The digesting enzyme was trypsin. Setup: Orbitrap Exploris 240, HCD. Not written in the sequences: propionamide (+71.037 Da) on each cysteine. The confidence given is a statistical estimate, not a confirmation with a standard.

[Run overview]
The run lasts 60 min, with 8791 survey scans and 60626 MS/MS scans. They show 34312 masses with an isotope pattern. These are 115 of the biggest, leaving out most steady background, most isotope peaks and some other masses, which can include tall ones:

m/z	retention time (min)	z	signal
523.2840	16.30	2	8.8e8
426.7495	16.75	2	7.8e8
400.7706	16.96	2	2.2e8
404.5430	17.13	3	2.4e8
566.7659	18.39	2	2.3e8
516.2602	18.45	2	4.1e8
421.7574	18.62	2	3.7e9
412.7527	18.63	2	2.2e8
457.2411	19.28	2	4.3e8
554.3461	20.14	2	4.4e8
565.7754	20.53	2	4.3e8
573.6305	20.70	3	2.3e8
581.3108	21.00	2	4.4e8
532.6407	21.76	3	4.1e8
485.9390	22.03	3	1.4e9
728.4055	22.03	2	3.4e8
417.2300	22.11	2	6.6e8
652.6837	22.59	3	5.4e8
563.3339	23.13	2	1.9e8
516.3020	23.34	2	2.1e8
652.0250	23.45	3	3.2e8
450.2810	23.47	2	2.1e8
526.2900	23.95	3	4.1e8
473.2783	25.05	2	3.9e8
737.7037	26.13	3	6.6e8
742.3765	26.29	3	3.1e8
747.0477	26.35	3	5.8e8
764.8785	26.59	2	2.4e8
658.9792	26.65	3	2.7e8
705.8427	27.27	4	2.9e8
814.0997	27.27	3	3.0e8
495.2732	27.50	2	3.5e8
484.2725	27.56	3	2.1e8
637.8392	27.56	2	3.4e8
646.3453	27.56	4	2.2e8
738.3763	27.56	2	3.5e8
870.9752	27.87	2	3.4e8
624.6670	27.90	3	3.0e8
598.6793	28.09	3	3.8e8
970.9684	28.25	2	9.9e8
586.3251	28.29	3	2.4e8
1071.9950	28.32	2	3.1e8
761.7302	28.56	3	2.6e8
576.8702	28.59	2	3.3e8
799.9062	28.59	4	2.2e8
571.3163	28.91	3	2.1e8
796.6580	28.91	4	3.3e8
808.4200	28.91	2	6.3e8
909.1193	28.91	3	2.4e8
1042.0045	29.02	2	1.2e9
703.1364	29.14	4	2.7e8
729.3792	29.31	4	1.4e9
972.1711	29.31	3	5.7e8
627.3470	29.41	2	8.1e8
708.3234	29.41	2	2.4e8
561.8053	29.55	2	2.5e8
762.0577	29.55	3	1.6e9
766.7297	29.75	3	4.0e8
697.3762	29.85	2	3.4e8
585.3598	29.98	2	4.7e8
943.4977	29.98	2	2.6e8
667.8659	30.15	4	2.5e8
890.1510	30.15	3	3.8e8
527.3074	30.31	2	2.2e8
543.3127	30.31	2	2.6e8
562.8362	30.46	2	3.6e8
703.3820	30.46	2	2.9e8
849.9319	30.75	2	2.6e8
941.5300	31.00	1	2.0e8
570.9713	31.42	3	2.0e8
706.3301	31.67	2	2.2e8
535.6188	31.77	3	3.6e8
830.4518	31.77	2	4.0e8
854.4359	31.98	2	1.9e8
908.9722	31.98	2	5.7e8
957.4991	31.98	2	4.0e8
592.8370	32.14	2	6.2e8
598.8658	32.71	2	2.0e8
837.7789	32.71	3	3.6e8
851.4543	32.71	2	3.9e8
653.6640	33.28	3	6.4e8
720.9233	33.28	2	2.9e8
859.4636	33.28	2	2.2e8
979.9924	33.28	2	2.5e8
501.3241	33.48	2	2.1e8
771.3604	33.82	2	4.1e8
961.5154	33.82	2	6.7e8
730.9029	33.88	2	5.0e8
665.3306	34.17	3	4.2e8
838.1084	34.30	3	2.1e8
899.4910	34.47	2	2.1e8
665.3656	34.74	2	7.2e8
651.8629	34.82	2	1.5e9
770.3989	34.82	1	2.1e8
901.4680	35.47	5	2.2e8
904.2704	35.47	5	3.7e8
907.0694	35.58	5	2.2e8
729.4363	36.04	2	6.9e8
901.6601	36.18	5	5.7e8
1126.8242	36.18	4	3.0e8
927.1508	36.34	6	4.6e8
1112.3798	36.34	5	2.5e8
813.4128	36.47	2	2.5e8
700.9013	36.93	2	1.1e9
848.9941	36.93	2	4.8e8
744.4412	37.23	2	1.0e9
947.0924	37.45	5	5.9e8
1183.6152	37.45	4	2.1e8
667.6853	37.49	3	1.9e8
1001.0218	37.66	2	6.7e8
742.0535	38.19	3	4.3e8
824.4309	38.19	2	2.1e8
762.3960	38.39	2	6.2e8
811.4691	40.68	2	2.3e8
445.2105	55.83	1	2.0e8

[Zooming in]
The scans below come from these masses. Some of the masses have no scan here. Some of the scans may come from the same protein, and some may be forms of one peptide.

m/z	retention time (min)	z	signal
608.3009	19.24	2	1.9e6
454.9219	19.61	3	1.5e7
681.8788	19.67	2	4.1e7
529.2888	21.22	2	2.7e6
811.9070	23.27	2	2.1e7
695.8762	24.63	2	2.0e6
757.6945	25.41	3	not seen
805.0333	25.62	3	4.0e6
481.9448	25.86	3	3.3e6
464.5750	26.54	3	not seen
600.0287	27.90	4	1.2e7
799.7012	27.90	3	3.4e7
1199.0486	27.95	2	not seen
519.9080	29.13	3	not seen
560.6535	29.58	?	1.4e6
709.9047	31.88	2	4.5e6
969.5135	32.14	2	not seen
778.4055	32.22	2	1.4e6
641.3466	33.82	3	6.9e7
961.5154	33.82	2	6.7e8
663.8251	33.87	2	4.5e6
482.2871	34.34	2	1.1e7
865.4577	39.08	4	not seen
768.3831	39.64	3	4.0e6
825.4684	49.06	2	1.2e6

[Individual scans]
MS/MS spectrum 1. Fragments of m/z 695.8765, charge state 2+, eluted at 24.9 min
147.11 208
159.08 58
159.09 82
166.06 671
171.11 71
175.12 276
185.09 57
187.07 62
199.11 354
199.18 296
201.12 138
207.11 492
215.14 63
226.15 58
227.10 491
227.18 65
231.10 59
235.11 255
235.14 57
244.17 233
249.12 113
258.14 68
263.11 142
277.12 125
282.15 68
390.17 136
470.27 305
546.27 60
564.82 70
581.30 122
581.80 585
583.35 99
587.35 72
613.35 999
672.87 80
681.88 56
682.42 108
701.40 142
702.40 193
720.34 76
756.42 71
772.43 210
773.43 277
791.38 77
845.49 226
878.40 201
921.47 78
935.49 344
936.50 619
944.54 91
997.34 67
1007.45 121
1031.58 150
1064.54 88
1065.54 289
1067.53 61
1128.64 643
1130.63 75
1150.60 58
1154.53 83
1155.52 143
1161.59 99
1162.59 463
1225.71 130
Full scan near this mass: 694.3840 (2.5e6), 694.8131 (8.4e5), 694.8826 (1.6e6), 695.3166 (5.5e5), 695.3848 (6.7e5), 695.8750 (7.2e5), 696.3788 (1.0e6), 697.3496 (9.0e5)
Assignment: (+27.99)-HPPSVYVLPPTR [more likely than not, 70%] or anything else [less likely, 30%]
Fragment assignments:
147.11 208 ?
159.08 58 ?
159.09 82 ?
166.06 671 b1
171.11 71 ?
175.12 276 y1
185.09 57 ?
187.07 62 ?
199.11 354 ?
199.18 296 ?
201.12 138 ?
207.11 492 ?
215.14 63 ?
226.15 58 ?
227.10 491 ?
227.18 65 ?
231.10 59 ?
235.11 255 ?
235.14 57 ?
244.17 233 ?
249.12 113 ?
258.14 68 ?
263.11 142 b2
277.12 125 ?
282.15 68 int. PPS
390.17 136 ?
470.27 305 y4
546.27 60 b5
564.82 70 y10++
581.30 122 ?
581.80 585 ?
583.35 99 y5
587.35 72 ?
613.35 999 y11++
672.87 80 ?
681.88 56 ?
682.42 108 y6
701.40 142 ?
702.40 193 ?
720.34 76 ?
756.42 71 ?
772.43 210 ?
773.43 277 ?
791.38 77 ?
845.49 226 y7
878.40 201 ?
921.47 78 b8
935.49 344 ?
936.50 619 ?
944.54 91 y8
997.34 67 ?
1007.45 121 ?
1031.58 150 y9
1064.54 88 ?
1065.54 289 ?
1067.53 61 ?
1128.64 643 y10
1130.63 75 ?
1150.60 58 ?
1154.53 83 ?
1155.52 143 ?
1161.59 99 ?
1162.59 463 ?
1225.71 130 y11

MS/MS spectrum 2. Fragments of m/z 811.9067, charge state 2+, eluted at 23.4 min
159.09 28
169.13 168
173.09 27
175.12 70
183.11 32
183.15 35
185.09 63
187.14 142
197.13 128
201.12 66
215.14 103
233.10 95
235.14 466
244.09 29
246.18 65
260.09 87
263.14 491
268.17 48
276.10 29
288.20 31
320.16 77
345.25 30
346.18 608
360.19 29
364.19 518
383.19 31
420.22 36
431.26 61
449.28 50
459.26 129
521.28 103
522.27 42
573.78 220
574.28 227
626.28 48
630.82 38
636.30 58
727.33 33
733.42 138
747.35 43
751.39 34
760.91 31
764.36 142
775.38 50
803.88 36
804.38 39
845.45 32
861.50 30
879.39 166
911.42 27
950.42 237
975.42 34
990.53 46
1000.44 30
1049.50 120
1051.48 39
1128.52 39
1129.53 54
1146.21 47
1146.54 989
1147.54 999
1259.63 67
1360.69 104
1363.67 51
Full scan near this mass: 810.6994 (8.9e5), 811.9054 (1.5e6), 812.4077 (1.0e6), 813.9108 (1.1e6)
Assignment: YVTLPVADQDTCVK [almost certain, 99%]
Fragment assignments:
159.09 28 ?
169.13 168 int. PV-CO
173.09 27 ?
175.12 70 ?
183.11 32 int. VT-H2O
183.15 35 ?
185.09 63 ?
187.14 142 int. TL-CO
197.13 128 int. PV
201.12 66 int. VT
215.14 103 int. TL
233.10 95 ?
235.14 466 a2
244.09 29 int. DQ
246.18 65 y2
260.09 87 ?
263.14 491 b2
268.17 48 int. PVA
276.10 29 int. TC
288.20 31 ?
320.16 77 ?
345.25 30 ?
346.18 608 b3-H2O
360.19 29 ?
364.19 518 b3
383.19 31 int. PVAD
420.22 36 y3
431.26 61 ?
449.28 50 ?
459.26 129 b4-H2O
521.28 103 y4
522.27 42 ?
573.78 220 y10++
574.28 227 y10++ isotope
626.28 48 int. PVADQD
630.82 38 ?
636.30 58 y5
727.33 33 ?
733.42 138 ?
747.35 43 y6-NH3
751.39 34 ?
760.91 31 ?
764.36 142 y6
775.38 50 ?
803.88 36 ?
804.38 39 ?
845.45 32 ?
861.50 30 ?
879.39 166 y7
911.42 27 ?
950.42 237 y8
975.42 34 ?
990.53 46 ?
1000.44 30 ?
1049.50 120 y9
1051.48 39 ?
1128.52 39 ?
1129.53 54 y10-NH3
1146.21 47 ?
1146.54 989 y10
1147.54 999 y10 isotope
1259.63 67 y11
1360.69 104 y12
1363.67 51 ?

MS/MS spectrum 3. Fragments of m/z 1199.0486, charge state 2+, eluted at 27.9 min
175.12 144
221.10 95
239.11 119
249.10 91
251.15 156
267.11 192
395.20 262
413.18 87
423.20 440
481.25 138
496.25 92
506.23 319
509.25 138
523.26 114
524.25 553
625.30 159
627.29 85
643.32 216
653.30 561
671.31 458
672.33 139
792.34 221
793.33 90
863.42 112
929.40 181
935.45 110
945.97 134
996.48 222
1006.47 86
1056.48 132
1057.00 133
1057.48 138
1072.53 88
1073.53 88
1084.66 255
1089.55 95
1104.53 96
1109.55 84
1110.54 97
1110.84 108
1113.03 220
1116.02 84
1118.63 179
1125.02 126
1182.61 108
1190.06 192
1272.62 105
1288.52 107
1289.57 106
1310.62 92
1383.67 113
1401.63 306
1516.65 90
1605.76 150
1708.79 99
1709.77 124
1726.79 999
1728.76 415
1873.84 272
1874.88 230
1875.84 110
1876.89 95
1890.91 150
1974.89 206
Assignment: GDIHTFPLDLSNSAHHSLSSMM [almost certain, 99%]
Fragment assignments:
175.12 144 ?
221.10 95 int. HT-H2O
239.11 119 int. HT
249.10 91 ?
251.15 156 int. IH
267.11 192 ?
395.20 262 a4
413.18 87 ?
423.20 440 b4
481.25 138 ?
496.25 92 a5
506.23 319 b5-H2O
509.25 138 ?
523.26 114 ?
524.25 553 b5
625.30 159 ?
627.29 85 ?
643.32 216 a6
653.30 561 b6-H2O
671.31 458 b6
672.33 139 ?
792.34 221 y7
793.33 90 ?
863.42 112 b16-NH3++
929.40 181 y8
935.45 110 ?
945.97 134 ?
996.48 222 b9
1006.47 86 b19-H2O++
1056.48 132 y19++
1057.00 133 ?
1057.48 138 ?
1072.53 88 ?
1073.53 88 ?
1084.66 255 ?
1089.55 95 ?
1104.53 96 y20-NH3++
1109.55 84 b10
1110.54 97 ?
1110.84 108 ?
1113.03 220 y20++
1116.02 84 b21-NH3++
1118.63 179 ?
1125.02 126 ?
1182.61 108 ?
1190.06 192 parent-H2O++
1272.62 105 ?
1288.52 107 y12
1289.57 106 ?
1310.62 92 b12
1383.67 113 ?
1401.63 306 y13
1516.65 90 y14
1605.76 150 b15
1708.79 99 y16-H2O
1709.77 124 y16-NH3
1726.79 999 y16
1728.76 415 ?
1873.84 272 y17
1874.88 230 ?
1875.84 110 ?
1876.89 95 ?
1890.91 150 ?
1974.89 206 y18

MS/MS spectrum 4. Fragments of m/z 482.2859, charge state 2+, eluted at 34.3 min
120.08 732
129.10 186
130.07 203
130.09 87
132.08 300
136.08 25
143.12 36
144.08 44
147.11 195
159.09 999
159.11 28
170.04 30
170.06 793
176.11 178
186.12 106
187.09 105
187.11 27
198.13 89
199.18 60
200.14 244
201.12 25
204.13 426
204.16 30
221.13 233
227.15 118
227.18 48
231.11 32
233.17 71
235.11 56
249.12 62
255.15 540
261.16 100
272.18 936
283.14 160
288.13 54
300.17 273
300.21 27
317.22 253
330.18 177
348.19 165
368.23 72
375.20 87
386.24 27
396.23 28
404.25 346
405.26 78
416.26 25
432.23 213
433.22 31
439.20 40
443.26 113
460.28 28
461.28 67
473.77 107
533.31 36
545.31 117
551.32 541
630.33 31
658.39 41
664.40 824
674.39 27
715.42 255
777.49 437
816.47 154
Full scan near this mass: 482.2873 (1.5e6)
Assignment: WLIFSLGK [almost certain, 99%]
Fragment assignments:
120.08 732 immonium F
129.10 186 y1-H2O
130.07 203 ?
130.09 87 y1-NH3
132.08 300 ?
136.08 25 ?
143.12 36 ?
144.08 44 ?
147.11 195 y1
159.09 999 immonium W
159.11 28 ?
170.04 30 ?
170.06 793 ?
176.11 178 ?
186.12 106 y2-H2O
187.09 105 ?
187.11 27 y2-NH3
198.13 89 ?
199.18 60 int. LI-CO
200.14 244 ?
201.12 25 int. SL
204.13 426 y2
204.16 30 ?
221.13 233 ?
227.15 118 ?
227.18 48 int. LI
231.11 32 ?
233.17 71 int. IF-CO
235.11 56 int. FS
249.12 62 ?
255.15 540 ?
261.16 100 int. IF
272.18 936 a2
283.14 160 ?
288.13 54 ?
300.17 273 b2
300.21 27 ?
317.22 253 y3
330.18 177 int. IFS-H2O
348.19 165 int. IFS
368.23 72 ?
375.20 87 ?
386.24 27 y4-H2O
396.23 28 ?
404.25 346 y4
405.26 78 ?
416.26 25 ?
432.23 213 ?
433.22 31 ?
439.20 40 ?
443.26 113 ?
460.28 28 ?
461.28 67 int. LIFS
473.77 107 parent-NH3++
533.31 36 y5-H2O
545.31 117 ?
551.32 541 y5
630.33 31 ?
658.39 41 ?
664.40 824 y6
674.39 27 ?
715.42 255 ?
777.49 437 y7
816.47 154 ?

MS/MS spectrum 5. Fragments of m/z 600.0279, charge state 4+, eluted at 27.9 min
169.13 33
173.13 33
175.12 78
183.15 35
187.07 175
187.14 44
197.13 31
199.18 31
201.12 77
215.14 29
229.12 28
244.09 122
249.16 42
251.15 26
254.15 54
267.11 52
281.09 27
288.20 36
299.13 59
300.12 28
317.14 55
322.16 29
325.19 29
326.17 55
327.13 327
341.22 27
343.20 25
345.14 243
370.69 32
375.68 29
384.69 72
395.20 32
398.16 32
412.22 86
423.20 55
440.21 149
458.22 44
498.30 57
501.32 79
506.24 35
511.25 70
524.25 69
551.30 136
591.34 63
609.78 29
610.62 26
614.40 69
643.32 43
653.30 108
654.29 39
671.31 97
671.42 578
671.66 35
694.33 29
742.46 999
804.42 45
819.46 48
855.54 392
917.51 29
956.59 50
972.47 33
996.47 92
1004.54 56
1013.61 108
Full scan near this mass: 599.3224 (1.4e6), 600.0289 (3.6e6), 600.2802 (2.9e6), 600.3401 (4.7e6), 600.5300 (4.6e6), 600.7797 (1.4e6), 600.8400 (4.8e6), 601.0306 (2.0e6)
Same neutral mass as scan 3, at another charge and at about the same time. Recurring here: scan 3's b4, b5, b6 and b9.
Assignment: GDIHTFPLDLSNSAHHSLSSMM [highly likely, 90%]
Fragment assignments:
169.13 33 ?
173.13 33 ?
175.12 78 ?
183.15 35 ?
187.07 175 ?
187.14 44 ?
197.13 31 ?
199.18 31 ?
201.12 77 ?
215.14 29 ?
229.12 28 ?
244.09 122 ?
249.16 42 ?
251.15 26 ?
254.15 54 ?
267.11 52 ?
281.09 27 y2
288.20 36 ?
299.13 59 ?
300.12 28 ?
317.14 55 ?
322.16 29 ?
325.19 29 ?
326.17 55 ?
327.13 327 ?
341.22 27 ?
343.20 25 ?
345.14 243 ?
370.69 32 ?
375.68 29 b7-H2O++
384.69 72 b7++
395.20 32 a4
398.16 32 ?
412.22 86 ?
423.20 55 b4
440.21 149 ?
458.22 44 ?
498.30 57 ?
501.32 79 ?
506.24 35 b5-H2O
511.25 70 ?
524.25 69 b5
551.30 136 ?
591.34 63 ?
609.78 29 ?
610.62 26 b17+++
614.40 69 ?
643.32 43 a6
653.30 108 b6-H2O
654.29 39 ?
671.31 97 b6
671.42 578 ?
671.66 35 ?
694.33 29 ?
742.46 999 ?
804.42 45 ?
819.46 48 ?
855.54 392 ?
917.51 29 ?
956.59 50 ?
972.47 33 ?
996.47 92 b9
1004.54 56 ?
1013.61 108 ?

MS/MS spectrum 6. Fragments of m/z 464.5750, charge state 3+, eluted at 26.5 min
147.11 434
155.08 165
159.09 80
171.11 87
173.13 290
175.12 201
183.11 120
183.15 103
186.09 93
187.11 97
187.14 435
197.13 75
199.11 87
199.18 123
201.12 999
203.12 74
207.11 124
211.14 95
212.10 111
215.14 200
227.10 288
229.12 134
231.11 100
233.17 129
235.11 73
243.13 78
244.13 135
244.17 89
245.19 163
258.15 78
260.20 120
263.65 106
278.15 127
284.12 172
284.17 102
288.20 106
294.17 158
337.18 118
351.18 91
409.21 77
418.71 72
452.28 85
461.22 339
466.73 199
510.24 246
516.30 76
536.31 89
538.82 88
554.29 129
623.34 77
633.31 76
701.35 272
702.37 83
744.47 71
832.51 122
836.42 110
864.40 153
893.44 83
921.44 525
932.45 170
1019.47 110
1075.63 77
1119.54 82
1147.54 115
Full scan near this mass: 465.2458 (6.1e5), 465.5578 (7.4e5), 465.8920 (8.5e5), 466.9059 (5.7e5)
Assignment: RHPYFYGPELL [almost certain, 99%]
Fragment assignments:
147.11 434 ?
155.08 165 ?
159.09 80 ?
171.11 87 ?
173.13 290 ?
175.12 201 ?
183.11 120 ?
183.15 103 ?
186.09 93 ?
187.11 97 b3-H2O++
187.14 435 ?
197.13 75 ?
199.11 87 ?
199.18 123 ?
201.12 999 ?
203.12 74 ?
207.11 124 ?
211.14 95 ?
212.10 111 ?
215.14 200 ?
227.10 288 ?
229.12 134 ?
231.11 100 ?
233.17 129 ?
235.11 73 ?
243.13 78 ?
244.13 135 ?
244.17 89 ?
245.19 163 y2
258.15 78 ?
260.20 120 ?
263.65 106 ?
278.15 127 ?
284.12 172 int. GPE
284.17 102 ?
288.20 106 ?
294.17 158 b2
337.18 118 ?
351.18 91 b5++
409.21 77 ?
418.71 72 ?
452.28 85 ?
461.22 339 b7++
466.73 199 ?
510.24 246 ?
516.30 76 ?
536.31 89 ?
538.82 88 ?
554.29 129 b4
623.34 77 ?
633.31 76 ?
701.35 272 b5
702.37 83 ?
744.47 71 ?
832.51 122 ?
836.42 110 a6
864.40 153 b6
893.44 83 a7
921.44 525 b7
932.45 170 ?
1019.47 110 ?
1075.63 77 ?
1119.54 82 a9
1147.54 115 b9

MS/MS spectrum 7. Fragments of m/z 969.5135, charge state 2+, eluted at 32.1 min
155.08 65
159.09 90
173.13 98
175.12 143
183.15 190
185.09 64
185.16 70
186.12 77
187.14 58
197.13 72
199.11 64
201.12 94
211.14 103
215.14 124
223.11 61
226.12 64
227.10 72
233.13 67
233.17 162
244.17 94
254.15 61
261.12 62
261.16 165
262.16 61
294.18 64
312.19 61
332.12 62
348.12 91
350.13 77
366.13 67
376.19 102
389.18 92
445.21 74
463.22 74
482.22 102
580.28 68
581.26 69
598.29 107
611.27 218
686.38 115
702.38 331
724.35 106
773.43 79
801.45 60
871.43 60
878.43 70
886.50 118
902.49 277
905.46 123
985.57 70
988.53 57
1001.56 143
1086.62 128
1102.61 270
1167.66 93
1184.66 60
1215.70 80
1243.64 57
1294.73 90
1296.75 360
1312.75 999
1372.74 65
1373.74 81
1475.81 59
Assignment: LFDSYPITVTVP(+15.99)EVVSR [more likely than not, 70%] or anything else [less likely, 30%]
Fragment assignments:
155.08 65 ?
159.09 90 ?
173.13 98 int. TV-CO
175.12 143 y1
183.15 190 int. PI-CO
185.09 64 ?
185.16 70 ?
186.12 77 ?
187.14 58 int. IT-CO
197.13 72 int. IT-H2O
199.11 64 ?
201.12 94 int. TV
211.14 103 int. PI
215.14 124 int. IT
223.11 61 ?
226.12 64 ?
227.10 72 ?
233.13 67 int. YP-CO
233.17 162 a2
244.17 94 ?
254.15 61 ?
261.12 62 int. YP
261.16 165 b2
262.16 61 y2
294.18 64 int. PIT-H2O
312.19 61 int. PIT
332.12 62 int. FDS-H2O
348.12 91 int. DSY-H2O
350.13 77 int. FDS
366.13 67 int. DSY
376.19 102 b3
389.18 92 ?
445.21 74 b4-H2O
463.22 74 b4
482.22 102 ?
580.28 68 ?
581.26 69 ?
598.29 107 ?
611.27 218 ?
686.38 115 ?
702.38 331 y6
724.35 106 ?
773.43 79 ?
801.45 60 y7
871.43 60 ?
878.43 70 ?
886.50 118 ?
902.49 277 y8
905.46 123 ?
985.57 70 ?
988.53 57 ?
1001.56 143 y9
1086.62 128 ?
1102.61 270 y10
1167.66 93 ?
1184.66 60 ?
1215.70 80 y11
1243.64 57 ?
1294.73 90 y12-H2O
1296.75 360 ?
1312.75 999 y12
1372.74 65 ?
1373.74 81 ?
1475.81 59 y13

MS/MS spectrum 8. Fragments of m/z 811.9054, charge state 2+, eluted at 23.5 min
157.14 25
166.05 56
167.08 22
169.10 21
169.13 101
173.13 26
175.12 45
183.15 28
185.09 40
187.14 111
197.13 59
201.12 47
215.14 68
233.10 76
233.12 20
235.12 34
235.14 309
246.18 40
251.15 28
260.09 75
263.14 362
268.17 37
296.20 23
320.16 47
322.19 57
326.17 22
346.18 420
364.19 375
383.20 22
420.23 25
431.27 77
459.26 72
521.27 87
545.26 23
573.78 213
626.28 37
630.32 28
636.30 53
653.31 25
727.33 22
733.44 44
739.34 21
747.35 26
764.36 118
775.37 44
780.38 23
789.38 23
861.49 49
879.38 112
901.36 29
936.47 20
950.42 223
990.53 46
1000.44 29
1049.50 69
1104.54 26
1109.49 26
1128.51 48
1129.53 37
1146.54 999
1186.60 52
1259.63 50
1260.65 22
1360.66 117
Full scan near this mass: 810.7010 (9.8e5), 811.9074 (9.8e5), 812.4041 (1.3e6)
Same precursor as scan 2 and at about the same time. Recurring here: that scan's y6, y7, y8, y9, y10, y10++, y11 and y12.
Assignment: YVTLPVADQDTCVK [almost certain, 99%]
Fragment assignments:
157.14 25 ?
166.05 56 ?
167.08 22 ?
169.10 21 ?
169.13 101 int. PV-CO
173.13 26 int. VT-CO
175.12 45 ?
183.15 28 ?
185.09 40 ?
187.14 111 int. TL-CO
197.13 59 int. PV
201.12 47 int. VT
215.14 68 int. TL
233.10 76 ?
233.12 20 ?
235.12 34 ?
235.14 309 a2
246.18 40 y2
251.15 28 ?
260.09 75 ?
263.14 362 b2
268.17 37 int. PVA
296.20 23 ?
320.16 47 ?
322.19 57 ?
326.17 22 ?
346.18 420 b3-H2O
364.19 375 b3
383.20 22 ?
420.23 25 y3
431.27 77 ?
459.26 72 b4-H2O
521.27 87 y4
545.26 23 ?
573.78 213 y10++
626.28 37 ?
630.32 28 y11++
636.30 53 y5
653.31 25 ?
727.33 22 ?
733.44 44 ?
739.34 21 ?
747.35 26 ?
764.36 118 y6
775.37 44 ?
780.38 23 ?
789.38 23 ?
861.49 49 ?
879.38 112 y7
901.36 29 ?
936.47 20 ?
950.42 223 y8
990.53 46 ?
1000.44 29 ?
1049.50 69 y9
1104.54 26 ?
1109.49 26 ?
1128.51 48 ?
1129.53 37 ?
1146.54 999 y10
1186.60 52 ?
1259.63 50 y11
1260.65 22 ?
1360.66 117 y12

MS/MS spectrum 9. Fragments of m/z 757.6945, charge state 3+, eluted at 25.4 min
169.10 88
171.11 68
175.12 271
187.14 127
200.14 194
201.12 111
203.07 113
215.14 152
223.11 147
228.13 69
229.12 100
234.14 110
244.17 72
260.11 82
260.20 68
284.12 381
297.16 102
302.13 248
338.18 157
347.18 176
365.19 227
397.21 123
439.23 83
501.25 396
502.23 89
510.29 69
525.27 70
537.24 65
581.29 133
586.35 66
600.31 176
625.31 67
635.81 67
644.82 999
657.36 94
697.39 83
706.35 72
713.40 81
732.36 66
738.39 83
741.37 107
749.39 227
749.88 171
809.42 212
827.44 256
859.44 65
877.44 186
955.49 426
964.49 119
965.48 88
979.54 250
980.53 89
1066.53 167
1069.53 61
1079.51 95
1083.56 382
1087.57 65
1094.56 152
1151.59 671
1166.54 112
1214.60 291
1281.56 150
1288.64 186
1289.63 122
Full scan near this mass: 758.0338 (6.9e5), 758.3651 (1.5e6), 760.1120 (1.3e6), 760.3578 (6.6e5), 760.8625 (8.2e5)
Assignment: KYSTTPAQLDSDGSYFLYSK [almost certain, 99%]
Fragment assignments:
169.10 88 ?
171.11 68 ?
175.12 271 ?
187.14 127 ?
200.14 194 ?
201.12 111 ?
203.07 113 ?
215.14 152 ?
223.11 147 ?
228.13 69 ?
229.12 100 ?
234.14 110 y2
244.17 72 ?
260.11 82 ?
260.20 68 ?
284.12 381 ?
297.16 102 ?
302.13 248 ?
338.18 157 ?
347.18 176 ?
365.19 227 ?
397.21 123 y3
439.23 83 b8++
501.25 396 ?
502.23 89 ?
510.29 69 y4
525.27 70 ?
537.24 65 ?
581.29 133 b5
586.35 66 ?
600.31 176 ?
625.31 67 ?
635.81 67 ?
644.82 999 ?
657.36 94 y5
697.39 83 ?
706.35 72 ?
713.40 81 ?
732.36 66 b7-NH3
738.39 83 ?
741.37 107 ?
749.39 227 b7
749.88 171 ?
809.42 212 ?
827.44 256 ?
859.44 65 b8-H2O
877.44 186 b8
955.49 426 ?
964.49 119 y8
965.48 88 ?
979.54 250 ?
980.53 89 ?
1066.53 167 ?
1069.53 61 ?
1079.51 95 y9
1083.56 382 ?
1087.57 65 ?
1094.56 152 ?
1151.59 671 ?
1166.54 112 y10
1214.60 291 ?
1281.56 150 y11
1288.64 186 ?
1289.63 122 ?

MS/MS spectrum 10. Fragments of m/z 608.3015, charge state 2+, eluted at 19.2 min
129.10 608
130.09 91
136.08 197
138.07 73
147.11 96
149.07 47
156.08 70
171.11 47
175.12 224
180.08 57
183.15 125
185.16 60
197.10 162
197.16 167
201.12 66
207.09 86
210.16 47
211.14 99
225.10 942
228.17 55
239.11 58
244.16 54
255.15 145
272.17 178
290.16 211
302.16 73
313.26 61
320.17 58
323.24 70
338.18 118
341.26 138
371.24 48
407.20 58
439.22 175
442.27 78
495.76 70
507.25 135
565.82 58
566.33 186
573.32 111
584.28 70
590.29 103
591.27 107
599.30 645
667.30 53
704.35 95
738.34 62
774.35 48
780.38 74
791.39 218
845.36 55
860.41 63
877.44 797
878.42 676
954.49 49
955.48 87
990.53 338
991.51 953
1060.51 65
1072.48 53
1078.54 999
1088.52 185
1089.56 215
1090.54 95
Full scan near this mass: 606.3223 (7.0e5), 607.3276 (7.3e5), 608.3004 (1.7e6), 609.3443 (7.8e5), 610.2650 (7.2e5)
Assignment: HSLSSMMAVPR [almost certain, 99%]
Fragment assignments:
129.10 608 ?
130.09 91 ?
136.08 197 ?
138.07 73 ?
147.11 96 ?
149.07 47 ?
156.08 70 ?
171.11 47 int. AV
175.12 224 y1
180.08 57 ?
183.15 125 ?
185.16 60 ?
197.10 162 a2
197.16 167 ?
201.12 66 int. SL
207.09 86 b2-H2O
210.16 47 ?
211.14 99 ?
225.10 942 b2
228.17 55 ?
239.11 58 ?
244.16 54 ?
255.15 145 y2-NH3
272.17 178 y2
290.16 211 ?
302.16 73 ?
313.26 61 ?
320.17 58 b3-H2O
323.24 70 ?
338.18 118 b3
341.26 138 ?
371.24 48 y3
407.20 58 b4-H2O
439.22 175 ?
442.27 78 y4
495.76 70 ?
507.25 135 ?
565.82 58 ?
566.33 186 ?
573.32 111 y5
584.28 70 ?
590.29 103 ?
591.27 107 ?
599.30 645 parent-H2O++
667.30 53 ?
704.35 95 y6
738.34 62 ?
774.35 48 ?
780.38 74 ?
791.39 218 y7
845.36 55 b8
860.41 63 y8-H2O
877.44 797 ?
878.42 676 y8
954.49 49 ?
955.48 87 ?
990.53 338 ?
991.51 953 y9
1060.51 65 y10-H2O
1072.48 53 ?
1078.54 999 y10
1088.52 185 ?
1089.56 215 ?
1090.54 95 ?

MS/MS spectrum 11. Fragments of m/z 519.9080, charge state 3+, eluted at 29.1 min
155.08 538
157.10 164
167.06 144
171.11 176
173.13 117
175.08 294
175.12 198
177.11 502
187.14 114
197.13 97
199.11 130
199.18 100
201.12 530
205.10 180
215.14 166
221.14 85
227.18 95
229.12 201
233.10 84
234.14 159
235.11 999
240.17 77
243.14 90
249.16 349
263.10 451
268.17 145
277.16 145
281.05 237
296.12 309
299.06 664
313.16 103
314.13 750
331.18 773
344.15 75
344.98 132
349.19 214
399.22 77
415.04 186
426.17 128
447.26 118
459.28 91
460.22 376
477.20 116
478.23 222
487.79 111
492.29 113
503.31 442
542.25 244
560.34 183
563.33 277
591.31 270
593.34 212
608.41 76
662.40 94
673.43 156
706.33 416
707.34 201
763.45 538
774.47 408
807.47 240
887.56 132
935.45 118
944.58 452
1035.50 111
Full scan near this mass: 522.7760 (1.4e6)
Assignment: DFYPTDIDIEW(+15.99)K [more likely than not, 75%] or anything else [less likely, 25%]
Fragment assignments:
155.08 538 ?
157.10 164 ?
167.06 144 ?
171.11 176 ?
173.13 117 ?
175.08 294 ?
175.12 198 ?
177.11 502 ?
187.14 114 ?
197.13 97 ?
199.11 130 ?
199.18 100 ?
201.12 530 ?
205.10 180 ?
215.14 166 ?
221.14 85 ?
227.18 95 ?
229.12 201 ?
233.10 84 ?
234.14 159 ?
235.11 999 a2
240.17 77 ?
243.14 90 ?
249.16 349 ?
263.10 451 b2
268.17 145 ?
277.16 145 ?
281.05 237 ?
296.12 309 int. PTD-H2O
299.06 664 ?
313.16 103 ?
314.13 750 int. PTD
331.18 773 y2-H2O
344.15 75 ?
344.98 132 ?
349.19 214 y2
399.22 77 ?
415.04 186 ?
426.17 128 b3
447.26 118 ?
459.28 91 ?
460.22 376 y3-H2O
477.20 116 int. YPTD
478.23 222 y3
487.79 111 ?
492.29 113 ?
503.31 442 ?
542.25 244 int. PTDID
560.34 183 ?
563.33 277 ?
591.31 270 y4
593.34 212 ?
608.41 76 ?
662.40 94 ?
673.43 156 ?
706.33 416 ?
707.34 201 ?
763.45 538 ?
774.47 408 ?
807.47 240 ?
887.56 132 ?
935.45 118 ?
944.58 452 ?
1035.50 111 y8

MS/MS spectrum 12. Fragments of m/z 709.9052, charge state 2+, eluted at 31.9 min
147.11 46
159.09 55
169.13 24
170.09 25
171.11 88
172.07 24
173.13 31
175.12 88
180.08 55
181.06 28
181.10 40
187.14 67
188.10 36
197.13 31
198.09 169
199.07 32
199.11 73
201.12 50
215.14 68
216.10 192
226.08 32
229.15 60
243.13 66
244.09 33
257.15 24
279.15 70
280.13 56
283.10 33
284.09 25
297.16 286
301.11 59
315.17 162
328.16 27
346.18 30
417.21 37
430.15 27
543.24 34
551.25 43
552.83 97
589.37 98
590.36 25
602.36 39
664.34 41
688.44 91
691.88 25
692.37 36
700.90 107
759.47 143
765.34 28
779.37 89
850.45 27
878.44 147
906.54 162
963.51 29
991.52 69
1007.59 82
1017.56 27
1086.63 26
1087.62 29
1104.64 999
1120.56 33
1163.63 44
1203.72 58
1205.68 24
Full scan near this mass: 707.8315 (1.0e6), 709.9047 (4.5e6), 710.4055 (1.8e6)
Assignment: QSVPTFAVTSLLR [almost certain, 99%]
Fragment assignments:
147.11 46 ?
159.09 55 ?
169.13 24 int. VP-CO
170.09 25 ?
171.11 88 int. AV
172.07 24 ?
173.13 31 int. VT-CO
175.12 88 y1
180.08 55 ?
181.06 28 ?
181.10 40 int. PT-H2O
187.14 67 ?
188.10 36 a2
197.13 31 int. VP
198.09 169 b2-H2O
199.07 32 b2-NH3
199.11 73 int. PT
201.12 50 int. VT
215.14 68 ?
216.10 192 b2
226.08 32 ?
229.15 60 ?
243.13 66 ?
244.09 33 ?
257.15 24 ?
279.15 70 ?
280.13 56 ?
283.10 33 ?
284.09 25 ?
297.16 286 b3-H2O
301.11 59 ?
315.17 162 b3
328.16 27 int. PTF-H2O
346.18 30 int. PTF
417.21 37 int. PTFA
430.15 27 ?
543.24 34 ?
551.25 43 ?
552.83 97 y10++
589.37 98 y5
590.36 25 ?
602.36 39 y11++
664.34 41 ?
688.44 91 y6
691.88 25 ?
692.37 36 ?
700.90 107 parent-H2O++
759.47 143 y7
765.34 28 ?
779.37 89 ?
850.45 27 ?
878.44 147 ?
906.54 162 y8
963.51 29 ?
991.52 69 ?
1007.59 82 y9
1017.56 27 ?
1086.63 26 y10-H2O
1087.62 29 y10-NH3
1104.64 999 y10
1120.56 33 ?
1163.63 44 ?
1203.72 58 y11
1205.68 24 ?

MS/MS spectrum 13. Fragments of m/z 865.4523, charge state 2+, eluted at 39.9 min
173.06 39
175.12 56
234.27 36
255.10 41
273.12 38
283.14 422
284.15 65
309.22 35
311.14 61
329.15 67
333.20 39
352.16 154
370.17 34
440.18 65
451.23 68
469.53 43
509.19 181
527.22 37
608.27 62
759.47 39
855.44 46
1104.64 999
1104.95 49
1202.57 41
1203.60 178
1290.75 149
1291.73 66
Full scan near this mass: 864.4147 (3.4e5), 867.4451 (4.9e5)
Assignment: (+27.99)-EPGQSVPTFAVTSLLR [about even, 40%] or anything else [about even, 60%]
Fragment assignments:
173.06 39 ?
175.12 56 y1
234.27 36 ?
255.10 41 b2
273.12 38 int. GQS
283.14 422 int. PGQ
284.15 65 ?
309.22 35 ?
311.14 61 ?
329.15 67 ?
333.20 39 ?
352.16 154 ?
370.17 34 ?
440.18 65 b4
451.23 68 ?
469.53 43 ?
509.19 181 b5-H2O
527.22 37 b5
608.27 62 b6-H2O
759.47 39 y7
855.44 46 ?
1104.64 999 y10
1104.95 49 ?
1202.57 41 ?
1203.60 178 ?
1290.75 149 y12
1291.73 66 ?

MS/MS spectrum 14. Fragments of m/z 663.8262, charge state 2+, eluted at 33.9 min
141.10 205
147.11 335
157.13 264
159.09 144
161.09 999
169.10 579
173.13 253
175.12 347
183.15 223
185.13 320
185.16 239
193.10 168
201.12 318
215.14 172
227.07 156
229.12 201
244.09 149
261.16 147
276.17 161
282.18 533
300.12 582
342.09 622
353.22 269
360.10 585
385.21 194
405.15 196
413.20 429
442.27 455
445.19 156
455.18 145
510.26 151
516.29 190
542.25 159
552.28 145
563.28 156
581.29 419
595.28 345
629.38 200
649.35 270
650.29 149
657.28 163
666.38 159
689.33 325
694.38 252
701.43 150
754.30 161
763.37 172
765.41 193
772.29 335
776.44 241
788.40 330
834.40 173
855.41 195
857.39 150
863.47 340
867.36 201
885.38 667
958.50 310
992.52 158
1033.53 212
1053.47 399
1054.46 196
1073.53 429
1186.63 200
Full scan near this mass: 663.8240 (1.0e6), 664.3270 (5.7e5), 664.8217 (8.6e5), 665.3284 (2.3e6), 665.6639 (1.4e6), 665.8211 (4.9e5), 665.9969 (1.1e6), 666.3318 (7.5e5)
Assignment: EDDLPSDLPALAA [almost certain, 99%]
Fragment assignments:
141.10 205 ?
147.11 335 ?
157.13 264 ?
159.09 144 ?
161.09 999 y2
169.10 579 ?
173.13 253 ?
175.12 347 ?
183.15 223 ?
185.13 320 ?
185.16 239 ?
193.10 168 ?
201.12 318 ?
215.14 172 ?
227.07 156 b2-H2O
229.12 201 ?
244.09 149 ?
261.16 147 ?
276.17 161 ?
282.18 533 int. LPA
300.12 582 int. PSD
342.09 622 b3-H2O
353.22 269 int. PALA
360.10 585 b3
385.21 194 ?
405.15 196 ?
413.20 429 int. DLPS
442.27 455 y5
445.19 156 ?
455.18 145 b4-H2O
510.26 151 ?
516.29 190 ?
542.25 159 ?
552.28 145 ?
563.28 156 ?
581.29 419 int. PSDLPA
595.28 345 ?
629.38 200 ?
649.35 270 ?
650.29 149 ?
657.28 163 b6
666.38 159 ?
689.33 325 ?
694.38 252 ?
701.43 150 ?
754.30 161 b7-H2O
763.37 172 ?
765.41 193 ?
772.29 335 b7
776.44 241 ?
788.40 330 ?
834.40 173 ?
855.41 195 ?
857.39 150 a8
863.47 340 ?
867.36 201 ?
885.38 667 b8
958.50 310 ?
992.52 158 ?
1033.53 212 ?
1053.47 399 b10
1054.46 196 ?
1073.53 429 ?
1186.63 200 ?

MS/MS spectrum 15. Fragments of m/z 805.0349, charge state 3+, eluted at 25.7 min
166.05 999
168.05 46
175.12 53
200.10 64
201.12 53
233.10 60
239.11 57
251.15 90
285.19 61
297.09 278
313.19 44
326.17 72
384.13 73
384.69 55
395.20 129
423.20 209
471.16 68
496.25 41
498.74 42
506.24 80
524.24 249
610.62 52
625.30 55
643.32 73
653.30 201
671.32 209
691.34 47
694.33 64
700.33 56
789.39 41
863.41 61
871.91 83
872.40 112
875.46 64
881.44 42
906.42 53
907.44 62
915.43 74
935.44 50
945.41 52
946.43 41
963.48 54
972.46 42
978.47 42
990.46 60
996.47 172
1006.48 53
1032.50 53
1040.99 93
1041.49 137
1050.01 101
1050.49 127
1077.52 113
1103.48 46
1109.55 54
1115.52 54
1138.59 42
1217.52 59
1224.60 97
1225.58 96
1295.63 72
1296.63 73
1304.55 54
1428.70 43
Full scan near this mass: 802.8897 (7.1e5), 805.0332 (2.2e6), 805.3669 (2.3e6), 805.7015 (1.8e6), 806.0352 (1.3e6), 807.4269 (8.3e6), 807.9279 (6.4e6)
Against scan 3, the neutral mass is about 16.00 Da heavier. Shared peaks include that scan's b4, b5, b6, b9 and b10. Shifted by that mass: scan 3's y8 to 945.41, y12 to 1304.55.
Assignment: GDIHTFPLDLSNSAHHSLSSMM(+15.99) [highly likely, 95%] or GDIHTFPLDLSNSAHHSLSSM(+15.99)M [less likely, 5%]
Fragment assignments, taking the likeliest candidate:
166.05 999 y1
168.05 46 ?
175.12 53 ?
200.10 64 ?
201.12 53 int. LS
233.10 60 y2-CH4SO
239.11 57 int. HT
251.15 90 int. IH
285.19 61 ?
297.09 278 y2
313.19 44 ?
326.17 72 int. PLD
384.13 73 y3
384.69 55 b7++
395.20 129 a4
423.20 209 b4
471.16 68 y4
496.25 41 a5
498.74 42 b9++
506.24 80 b5-H2O
524.24 249 b5
610.62 52 ?
625.30 55 ?
643.32 73 a6
653.30 201 b6-H2O
671.32 209 b6
691.34 47 ?
694.33 64 ?
700.33 56 ?
789.39 41 ?
863.41 61 b16-NH3++
871.91 83 b16++
872.40 112 ?
875.46 64 ?
881.44 42 b8
906.42 53 b17-H2O++
907.44 62 ?
915.43 74 b17++
935.44 50 ?
945.41 52 y8
946.43 41 ?
963.48 54 b18-NH3++
972.46 42 ?
978.47 42 b9-H2O
990.46 60 ?
996.47 172 b9
1006.48 53 b19-H2O++
1032.50 53 ?
1040.99 93 ?
1041.49 137 ?
1050.01 101 b20-H2O++
1050.49 127 b20-NH3++
1077.52 113 ?
1103.48 46 y10
1109.55 54 b10
1115.52 54 b21-H2O++
1138.59 42 ?
1217.52 59 y11
1224.60 97 ?
1225.58 96 ?
1295.63 72 ?
1296.63 73 ?
1304.55 54 y12
1428.70 43 ?

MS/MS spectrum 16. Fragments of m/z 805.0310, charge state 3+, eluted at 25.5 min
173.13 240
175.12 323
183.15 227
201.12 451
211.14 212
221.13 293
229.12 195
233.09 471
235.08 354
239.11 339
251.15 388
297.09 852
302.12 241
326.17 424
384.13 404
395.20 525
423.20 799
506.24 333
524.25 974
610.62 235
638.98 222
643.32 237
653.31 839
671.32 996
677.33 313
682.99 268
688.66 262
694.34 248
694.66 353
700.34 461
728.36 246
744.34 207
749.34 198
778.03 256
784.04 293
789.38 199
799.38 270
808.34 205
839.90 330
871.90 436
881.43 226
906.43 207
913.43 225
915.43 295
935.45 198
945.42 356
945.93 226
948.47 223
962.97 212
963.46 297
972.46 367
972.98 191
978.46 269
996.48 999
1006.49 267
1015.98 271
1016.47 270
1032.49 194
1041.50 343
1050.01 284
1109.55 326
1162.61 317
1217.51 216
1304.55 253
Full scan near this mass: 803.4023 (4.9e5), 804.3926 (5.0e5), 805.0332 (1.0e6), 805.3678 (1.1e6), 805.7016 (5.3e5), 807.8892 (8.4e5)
The same precursor as scan 15 and at about the same time. A modification may sit on another residue here, which would move the fragments between the two sites. Shared peaks include scan 15's b9, b10, b16++, b17++, y2, y3, y11 and y12.
Assignment: GDIHTFPLDLSNSAHHSLSSM(+15.99)M [about even, 50%] or GDIHTFPLDLSNSAHHSLSSMM(+15.99) [about even, 45%]
Fragment assignments, taking the likeliest candidate:
173.13 240 int. LS-CO
175.12 323 ?
183.15 227 int. PL-CO
201.12 451 int. LS
211.14 212 int. PL
221.13 293 ?
229.12 195 int. DI
233.09 471 y2-CH4SO
235.08 354 int. SM(+15.99)
239.11 339 int. HT
251.15 388 int. IH
297.09 852 y2
302.12 241 ?
326.17 424 int. PLD
384.13 404 y3
395.20 525 a4
423.20 799 b4
506.24 333 b5-H2O
524.25 974 b5
610.62 235 ?
638.98 222 ?
643.32 237 a6
653.31 839 b6-H2O
671.32 996 b6
677.33 313 ?
682.99 268 ?
688.66 262 ?
694.34 248 ?
694.66 353 ?
700.34 461 ?
728.36 246 ?
744.34 207 y7-CH4SO
749.34 198 ?
778.03 256 ?
784.04 293 ?
789.38 199 ?
799.38 270 ?
808.34 205 y7
839.90 330 ?
871.90 436 b16++
881.43 226 ?
906.43 207 b17-H2O++
913.43 225 y17-CH4SO++
915.43 295 b17++
935.45 198 ?
945.42 356 y17++
945.93 226 ?
948.47 223 ?
962.97 212 b18-H2O++
963.46 297 b18-NH3++
972.46 367 ?
972.98 191 ?
978.46 269 b9-H2O
996.48 999 b9
1006.49 267 b19-H2O++
1015.98 271 ?
1016.47 270 ?
1032.49 194 ?
1041.50 343 ?
1050.01 284 b20-H2O++
1109.55 326 b10
1162.61 317 ?
1217.51 216 y11
1304.55 253 y12

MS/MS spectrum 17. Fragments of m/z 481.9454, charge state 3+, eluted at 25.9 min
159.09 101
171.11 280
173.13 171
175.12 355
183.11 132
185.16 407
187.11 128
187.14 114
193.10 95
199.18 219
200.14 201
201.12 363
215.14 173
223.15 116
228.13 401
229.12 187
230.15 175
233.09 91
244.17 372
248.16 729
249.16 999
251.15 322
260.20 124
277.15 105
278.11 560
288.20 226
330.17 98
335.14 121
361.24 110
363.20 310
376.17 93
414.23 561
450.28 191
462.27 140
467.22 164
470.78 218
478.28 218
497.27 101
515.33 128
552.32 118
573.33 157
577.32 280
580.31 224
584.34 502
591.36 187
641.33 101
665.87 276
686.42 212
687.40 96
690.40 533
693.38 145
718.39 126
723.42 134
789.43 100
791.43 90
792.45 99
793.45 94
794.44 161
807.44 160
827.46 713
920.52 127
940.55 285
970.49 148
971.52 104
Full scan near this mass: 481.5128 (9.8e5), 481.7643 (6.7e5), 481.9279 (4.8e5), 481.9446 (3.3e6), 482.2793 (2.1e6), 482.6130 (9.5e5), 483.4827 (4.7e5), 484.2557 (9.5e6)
Assignment: IYGGILHLSEITK [almost certain, 99%]
Fragment assignments:
159.09 101 ?
171.11 280 ?
173.13 171 ?
175.12 355 ?
183.11 132 ?
185.16 407 ?
187.11 128 ?
187.14 114 ?
193.10 95 ?
199.18 219 ?
200.14 201 ?
201.12 363 ?
215.14 173 ?
223.15 116 ?
228.13 401 int. GGI
229.12 187 ?
230.15 175 y2-H2O
233.09 91 ?
244.17 372 ?
248.16 729 y2
249.16 999 a2
251.15 322 ?
260.20 124 ?
277.15 105 b2
278.11 560 int. YGG
288.20 226 ?
330.17 98 int. LSE
335.14 121 ?
361.24 110 y3
363.20 310 ?
376.17 93 ?
414.23 561 y7++
450.28 191 ?
462.27 140 ?
467.22 164 int. HLSE
470.78 218 y8++
478.28 218 ?
497.27 101 ?
515.33 128 ?
552.32 118 ?
573.33 157 ?
577.32 280 y5
580.31 224 ?
584.34 502 y11++
591.36 187 ?
641.33 101 ?
665.87 276 y12++
686.42 212 ?
687.40 96 ?
690.40 533 y6
693.38 145 ?
718.39 126 ?
723.42 134 ?
789.43 100 ?
791.43 90 ?
792.45 99 ?
793.45 94 ?
794.44 161 ?
807.44 160 ?
827.46 713 y7
920.52 127 ?
940.55 285 y8
970.49 148 ?
971.52 104 ?

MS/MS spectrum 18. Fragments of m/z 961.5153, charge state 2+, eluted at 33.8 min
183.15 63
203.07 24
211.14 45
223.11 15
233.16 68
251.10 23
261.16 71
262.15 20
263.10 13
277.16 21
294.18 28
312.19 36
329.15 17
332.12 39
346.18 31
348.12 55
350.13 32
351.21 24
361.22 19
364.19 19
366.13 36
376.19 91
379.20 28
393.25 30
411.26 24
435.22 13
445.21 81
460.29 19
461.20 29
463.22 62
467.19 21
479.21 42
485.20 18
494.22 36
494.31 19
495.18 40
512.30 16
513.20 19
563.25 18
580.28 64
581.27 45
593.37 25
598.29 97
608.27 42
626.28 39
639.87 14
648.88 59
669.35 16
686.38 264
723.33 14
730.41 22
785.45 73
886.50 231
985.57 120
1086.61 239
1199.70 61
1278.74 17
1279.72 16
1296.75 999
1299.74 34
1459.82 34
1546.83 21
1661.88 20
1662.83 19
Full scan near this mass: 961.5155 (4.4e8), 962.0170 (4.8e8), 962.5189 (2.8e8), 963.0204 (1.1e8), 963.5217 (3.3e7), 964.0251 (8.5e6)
Assignment: LFDSYPITVTVPEVVSR [almost certain, 99%]
Fragment assignments:
183.15 63 int. PI-CO
203.07 24 int. DS
211.14 45 int. PI
223.11 15 int. SY-CO
233.16 68 a2
251.10 23 int. SY
261.16 71 b2
262.15 20 y2
263.10 13 int. FD
277.16 21 ?
294.18 28 int. PIT-H2O
312.19 36 int. PIT
329.15 17 ?
332.12 39 int. FDS-H2O
346.18 31 ?
348.12 55 int. DSY-H2O
350.13 32 int. FDS
351.21 24 ?
361.22 19 y3
364.19 19 ?
366.13 36 int. DSY
376.19 91 b3
379.20 28 ?
393.25 30 ?
411.26 24 int. PITV
435.22 13 a4
445.21 81 b4-H2O
460.29 19 y4
461.20 29 ?
463.22 62 b4
467.19 21 ?
479.21 42 ?
485.20 18 ?
494.22 36 ?
494.31 19 ?
495.18 40 ?
512.30 16 ?
513.20 19 int. FDSY
563.25 18 ?
580.28 64 ?
581.27 45 ?
593.37 25 ?
598.29 97 a5
608.27 42 b5-H2O
626.28 39 b5
639.87 14 y12-H2O++
648.88 59 y12++
669.35 16 y6-NH3
686.38 264 y6
723.33 14 b6
730.41 22 y13++
785.45 73 y7
886.50 231 y8
985.57 120 y9
1086.61 239 y10
1199.70 61 y11
1278.74 17 y12-H2O
1279.72 16 y12-NH3
1296.75 999 y12
1299.74 34 ?
1459.82 34 y13
1546.83 21 y14
1661.88 20 y15
1662.83 19 ?

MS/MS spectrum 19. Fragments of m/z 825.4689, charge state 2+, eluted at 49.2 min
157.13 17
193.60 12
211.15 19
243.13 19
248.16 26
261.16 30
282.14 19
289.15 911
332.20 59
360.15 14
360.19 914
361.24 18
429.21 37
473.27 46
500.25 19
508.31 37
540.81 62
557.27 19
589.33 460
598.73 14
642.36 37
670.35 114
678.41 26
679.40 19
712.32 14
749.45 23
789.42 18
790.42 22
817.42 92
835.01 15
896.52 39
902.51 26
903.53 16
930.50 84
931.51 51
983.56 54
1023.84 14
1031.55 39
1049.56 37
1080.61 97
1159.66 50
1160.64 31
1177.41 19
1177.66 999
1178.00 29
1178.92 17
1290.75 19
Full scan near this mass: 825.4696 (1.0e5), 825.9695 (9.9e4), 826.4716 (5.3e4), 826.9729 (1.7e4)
Assignment: (+27.99)-IFAIPPSFAGIFLTK [highly likely, 90%]
Fragment assignments:
157.13 17 ?
193.60 12 ?
211.15 19 int. IP
243.13 19 ?
248.16 26 y2
261.16 30 a2
282.14 19 int. PPS
289.15 911 b2
332.20 59 a3
360.15 14 ?
360.19 914 b3
361.24 18 y3
429.21 37 int. PPSF
473.27 46 b4
500.25 19 ?
508.31 37 y4
540.81 62 y10++
557.27 19 int. PPSFAG
589.33 460 y11++
598.73 14 ?
642.36 37 ?
670.35 114 ?
678.41 26 y6
679.40 19 ?
712.32 14 ?
749.45 23 y7
789.42 18 ?
790.42 22 ?
817.42 92 ?
835.01 15 ?
896.52 39 y8
902.51 26 ?
903.53 16 ?
930.50 84 ?
931.51 51 ?
983.56 54 y9
1023.84 14 ?
1031.55 39 ?
1049.56 37 ?
1080.61 97 y10
1159.66 50 y11-H2O
1160.64 31 y11-NH3
1177.41 19 ?
1177.66 999 y11
1178.00 29 ?
1178.92 17 ?
1290.75 19 y12

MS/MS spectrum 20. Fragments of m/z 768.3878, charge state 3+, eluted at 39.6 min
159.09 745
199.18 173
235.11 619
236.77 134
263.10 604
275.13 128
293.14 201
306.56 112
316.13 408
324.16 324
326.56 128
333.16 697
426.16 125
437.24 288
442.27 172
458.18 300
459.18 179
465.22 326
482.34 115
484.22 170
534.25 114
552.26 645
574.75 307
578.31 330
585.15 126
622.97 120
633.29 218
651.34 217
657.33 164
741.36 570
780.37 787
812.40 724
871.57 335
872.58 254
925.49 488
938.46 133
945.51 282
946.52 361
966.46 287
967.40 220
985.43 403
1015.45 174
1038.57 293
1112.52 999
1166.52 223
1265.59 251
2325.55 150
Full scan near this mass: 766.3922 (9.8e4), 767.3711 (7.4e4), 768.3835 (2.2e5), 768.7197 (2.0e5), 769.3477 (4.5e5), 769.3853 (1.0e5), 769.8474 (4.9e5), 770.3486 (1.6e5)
Assignment: APSAEVEMTSYVLLAYLTAHH [highly likely, 90%]
Fragment assignments:
159.09 745 ?
199.18 173 ?
235.11 619 ?
236.77 134 ?
263.10 604 ?
275.13 128 y2-H2O
293.14 201 y2
306.56 112 ?
316.13 408 ?
324.16 324 ?
326.56 128 ?
333.16 697 ?
426.16 125 ?
437.24 288 ?
442.27 172 ?
458.18 300 ?
459.18 179 ?
465.22 326 y4
482.34 115 ?
484.22 170 ?
534.25 114 ?
552.26 645 ?
574.75 307 ?
578.31 330 y5
585.15 126 ?
622.97 120 ?
633.29 218 ?
651.34 217 ?
657.33 164 ?
741.36 570 y6
780.37 787 ?
812.40 724 y7
871.57 335 ?
872.58 254 ?
925.49 488 y8
938.46 133 ?
945.51 282 ?
946.52 361 ?
966.46 287 ?
967.40 220 ?
985.43 403 b10-H2O
1015.45 174 ?
1038.57 293 y9
1112.52 999 ?
1166.52 223 b11
1265.59 251 b12
2325.55 150 ?

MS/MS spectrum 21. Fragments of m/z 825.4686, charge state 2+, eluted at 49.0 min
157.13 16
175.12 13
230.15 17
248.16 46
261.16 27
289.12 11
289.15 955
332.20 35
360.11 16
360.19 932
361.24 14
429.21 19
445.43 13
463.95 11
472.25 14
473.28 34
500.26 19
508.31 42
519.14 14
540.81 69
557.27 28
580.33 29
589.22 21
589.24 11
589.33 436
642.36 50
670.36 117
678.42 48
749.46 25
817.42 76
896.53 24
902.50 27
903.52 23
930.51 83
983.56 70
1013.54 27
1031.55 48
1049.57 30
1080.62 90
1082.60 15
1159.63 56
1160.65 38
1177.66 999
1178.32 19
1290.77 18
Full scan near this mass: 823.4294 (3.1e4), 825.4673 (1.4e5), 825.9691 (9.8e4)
Same precursor as scan 19 and at about the same time. Shared peaks include scan 19's y6, y7, y8, y9, y10, y10++, y11 and y11++.
Assignment: (+27.99)-IFAIPPSFAGIFLTK [highly likely, 90%]
Fragment assignments:
157.13 16 ?
175.12 13 ?
230.15 17 y2-H2O
248.16 46 y2
261.16 27 a2
289.12 11 ?
289.15 955 b2
332.20 35 a3
360.11 16 ?
360.19 932 b3
361.24 14 y3
429.21 19 int. PPSF
445.43 13 ?
463.95 11 ?
472.25 14 ?
473.28 34 b4
500.26 19 ?
508.31 42 y4
519.14 14 ?
540.81 69 y10++
557.27 28 int. PPSFAG
580.33 29 y11-H2O++
589.22 21 ?
589.24 11 ?
589.33 436 y11++
642.36 50 ?
670.36 117 ?
678.42 48 y6
749.46 25 y7
817.42 76 ?
896.53 24 y8
902.50 27 ?
903.52 23 ?
930.51 83 ?
983.56 70 y9
1013.54 27 ?
1031.55 48 ?
1049.57 30 ?
1080.62 90 y10
1082.60 15 ?
1159.63 56 ?
1160.65 38 ?
1177.66 999 y11
1178.32 19 ?
1290.77 18 ?

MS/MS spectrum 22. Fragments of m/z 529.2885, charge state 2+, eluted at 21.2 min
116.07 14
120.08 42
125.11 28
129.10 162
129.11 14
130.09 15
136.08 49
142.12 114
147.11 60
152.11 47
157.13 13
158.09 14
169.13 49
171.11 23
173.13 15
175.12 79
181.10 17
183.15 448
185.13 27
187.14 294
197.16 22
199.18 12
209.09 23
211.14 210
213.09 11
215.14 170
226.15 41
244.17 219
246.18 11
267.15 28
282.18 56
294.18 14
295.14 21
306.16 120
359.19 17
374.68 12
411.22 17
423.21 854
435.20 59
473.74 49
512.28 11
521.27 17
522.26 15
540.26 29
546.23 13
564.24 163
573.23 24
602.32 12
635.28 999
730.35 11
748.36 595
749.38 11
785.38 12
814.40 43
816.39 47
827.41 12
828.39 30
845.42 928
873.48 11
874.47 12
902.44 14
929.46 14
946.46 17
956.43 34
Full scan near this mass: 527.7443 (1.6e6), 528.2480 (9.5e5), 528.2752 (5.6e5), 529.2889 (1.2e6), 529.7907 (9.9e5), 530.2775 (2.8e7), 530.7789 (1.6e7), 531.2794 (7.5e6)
Assignment: KIFFYDPK [highly likely, 90%]
Fragment assignments:
116.07 14 ?
120.08 42 immonium F
125.11 28 ?
129.10 162 y1-H2O
129.11 14 ?
130.09 15 y1-NH3
136.08 49 immonium Y
142.12 114 ?
147.11 60 y1
152.11 47 ?
157.13 13 ?
158.09 14 ?
169.13 49 ?
171.11 23 ?
173.13 15 ?
175.12 79 ?
181.10 17 ?
183.15 448 ?
185.13 27 ?
187.14 294 ?
197.16 22 ?
199.18 12 ?
209.09 23 ?
211.14 210 ?
213.09 11 ?
215.14 170 ?
226.15 41 y2-H2O
244.17 219 y2
246.18 11 ?
267.15 28 ?
282.18 56 ?
294.18 14 ?
295.14 21 ?
306.16 120 ?
359.19 17 y3
374.68 12 ?
411.22 17 ?
423.21 854 ?
435.20 59 ?
473.74 49 ?
512.28 11 ?
521.27 17 ?
522.26 15 y4
540.26 29 ?
546.23 13 ?
564.24 163 ?
573.23 24 ?
602.32 12 ?
635.28 999 ?
730.35 11 ?
748.36 595 ?
749.38 11 ?
785.38 12 ?
814.40 43 b6
816.39 47 y6
827.41 12 ?
828.39 30 ?
845.42 928 ?
873.48 11 ?
874.47 12 ?
902.44 14 ?
929.46 14 ?
946.46 17 ?
956.43 34 ?
Likely interfering peptide: LTPLAEEMR, 2+, precursor 530.28. Ions: y1 (175.12), b2 (215.14), y2 (306.16), y3 (435.20), y4 (564.24), y5 (635.28), y6 (748.36), y7 (845.42), y8 (946.46)

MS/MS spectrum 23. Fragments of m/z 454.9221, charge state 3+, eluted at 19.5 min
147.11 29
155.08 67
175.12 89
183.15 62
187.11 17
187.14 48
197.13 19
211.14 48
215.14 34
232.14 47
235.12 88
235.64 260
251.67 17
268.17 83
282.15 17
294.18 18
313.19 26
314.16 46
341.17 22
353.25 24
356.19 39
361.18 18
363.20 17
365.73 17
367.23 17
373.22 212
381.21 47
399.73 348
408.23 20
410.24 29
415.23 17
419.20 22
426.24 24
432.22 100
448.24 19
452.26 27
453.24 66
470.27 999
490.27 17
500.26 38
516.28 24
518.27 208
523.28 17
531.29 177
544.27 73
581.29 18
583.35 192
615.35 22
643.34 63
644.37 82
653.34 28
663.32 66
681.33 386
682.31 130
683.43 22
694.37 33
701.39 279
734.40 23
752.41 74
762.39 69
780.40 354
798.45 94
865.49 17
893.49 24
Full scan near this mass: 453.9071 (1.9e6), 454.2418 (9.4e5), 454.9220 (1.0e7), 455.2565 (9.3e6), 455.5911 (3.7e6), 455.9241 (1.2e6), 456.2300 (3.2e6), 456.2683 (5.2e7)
Assignment: HPPSVYVLPPTR [almost certain, 99%]
Fragment assignments:
147.11 29 ?
155.08 67 ?
175.12 89 y1
183.15 62 int. LP-CO
187.11 17 y3++
187.14 48 ?
197.13 19 ?
211.14 48 int. LP
215.14 34 ?
232.14 47 ?
235.12 88 b2
235.64 260 y4++
251.67 17 ?
268.17 83 ?
282.15 17 int. PPS
294.18 18 ?
313.19 26 ?
314.16 46 ?
341.17 22 b6++
353.25 24 ?
356.19 39 y3-NH3
361.18 18 ?
363.20 17 ?
365.73 17 ?
367.23 17 ?
373.22 212 y3
381.21 47 int. PPSV
399.73 348 ?
408.23 20 ?
410.24 29 ?
415.23 17 ?
419.20 22 b4
426.24 24 ?
432.22 100 ?
448.24 19 ?
452.26 27 y4-H2O
453.24 66 y4-NH3
470.27 999 y4
490.27 17 a5
500.26 38 b5-H2O
516.28 24 ?
518.27 208 b5
523.28 17 ?
531.29 177 ?
544.27 73 int. PPSVY
581.29 18 ?
583.35 192 y5
615.35 22 ?
643.34 63 int. PPSVYV
644.37 82 ?
653.34 28 a6
663.32 66 b6-H2O
681.33 386 b6
682.31 130 ?
683.43 22 ?
694.37 33 ?
701.39 279 ?
734.40 23 ?
752.41 74 a7
762.39 69 b7-H2O
780.40 354 b7
798.45 94 ?
865.49 17 a8
893.49 24 b8

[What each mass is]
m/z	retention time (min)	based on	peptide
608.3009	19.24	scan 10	HSLSSMMAVPR
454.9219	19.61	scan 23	HPPSVYVLPPTR
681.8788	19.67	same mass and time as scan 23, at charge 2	HPPSVYVLPPTR
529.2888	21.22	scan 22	KIFFYDPK
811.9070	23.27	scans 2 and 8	YVTLPVADQDTCVK
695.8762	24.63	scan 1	(+27.99)-HPPSVYVLPPTR (uncertain)
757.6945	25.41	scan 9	KYSTTPAQLDSDGSYFLYSK
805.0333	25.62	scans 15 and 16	GDIHTFPLDLSNSAHHSLSSMM(+15.99) (site uncertain)
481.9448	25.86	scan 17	IYGGILHLSEITK
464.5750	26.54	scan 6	RHPYFYGPELL
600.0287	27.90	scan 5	GDIHTFPLDLSNSAHHSLSSMM
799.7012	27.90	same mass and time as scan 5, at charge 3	GDIHTFPLDLSNSAHHSLSSMM
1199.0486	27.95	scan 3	GDIHTFPLDLSNSAHHSLSSMM
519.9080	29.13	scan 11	DFYPTDIDIEW(+15.99)K (uncertain)
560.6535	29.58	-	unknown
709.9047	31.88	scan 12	QSVPTFAVTSLLR
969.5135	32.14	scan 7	LFDSYPITVTVP(+15.99)EVVSR (uncertain)
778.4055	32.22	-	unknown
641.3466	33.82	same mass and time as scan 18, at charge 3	LFDSYPITVTVPEVVSR
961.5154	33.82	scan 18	LFDSYPITVTVPEVVSR
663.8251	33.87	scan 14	EDDLPSDLPALAA
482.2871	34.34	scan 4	WLIFSLGK
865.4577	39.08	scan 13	(+27.99)-EPGQSVPTFAVTSLLR (only a guess)
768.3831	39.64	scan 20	APSAEVEMTSYVLLAYLTAHH
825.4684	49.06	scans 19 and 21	(+27.99)-IFAIPPSFAGIFLTK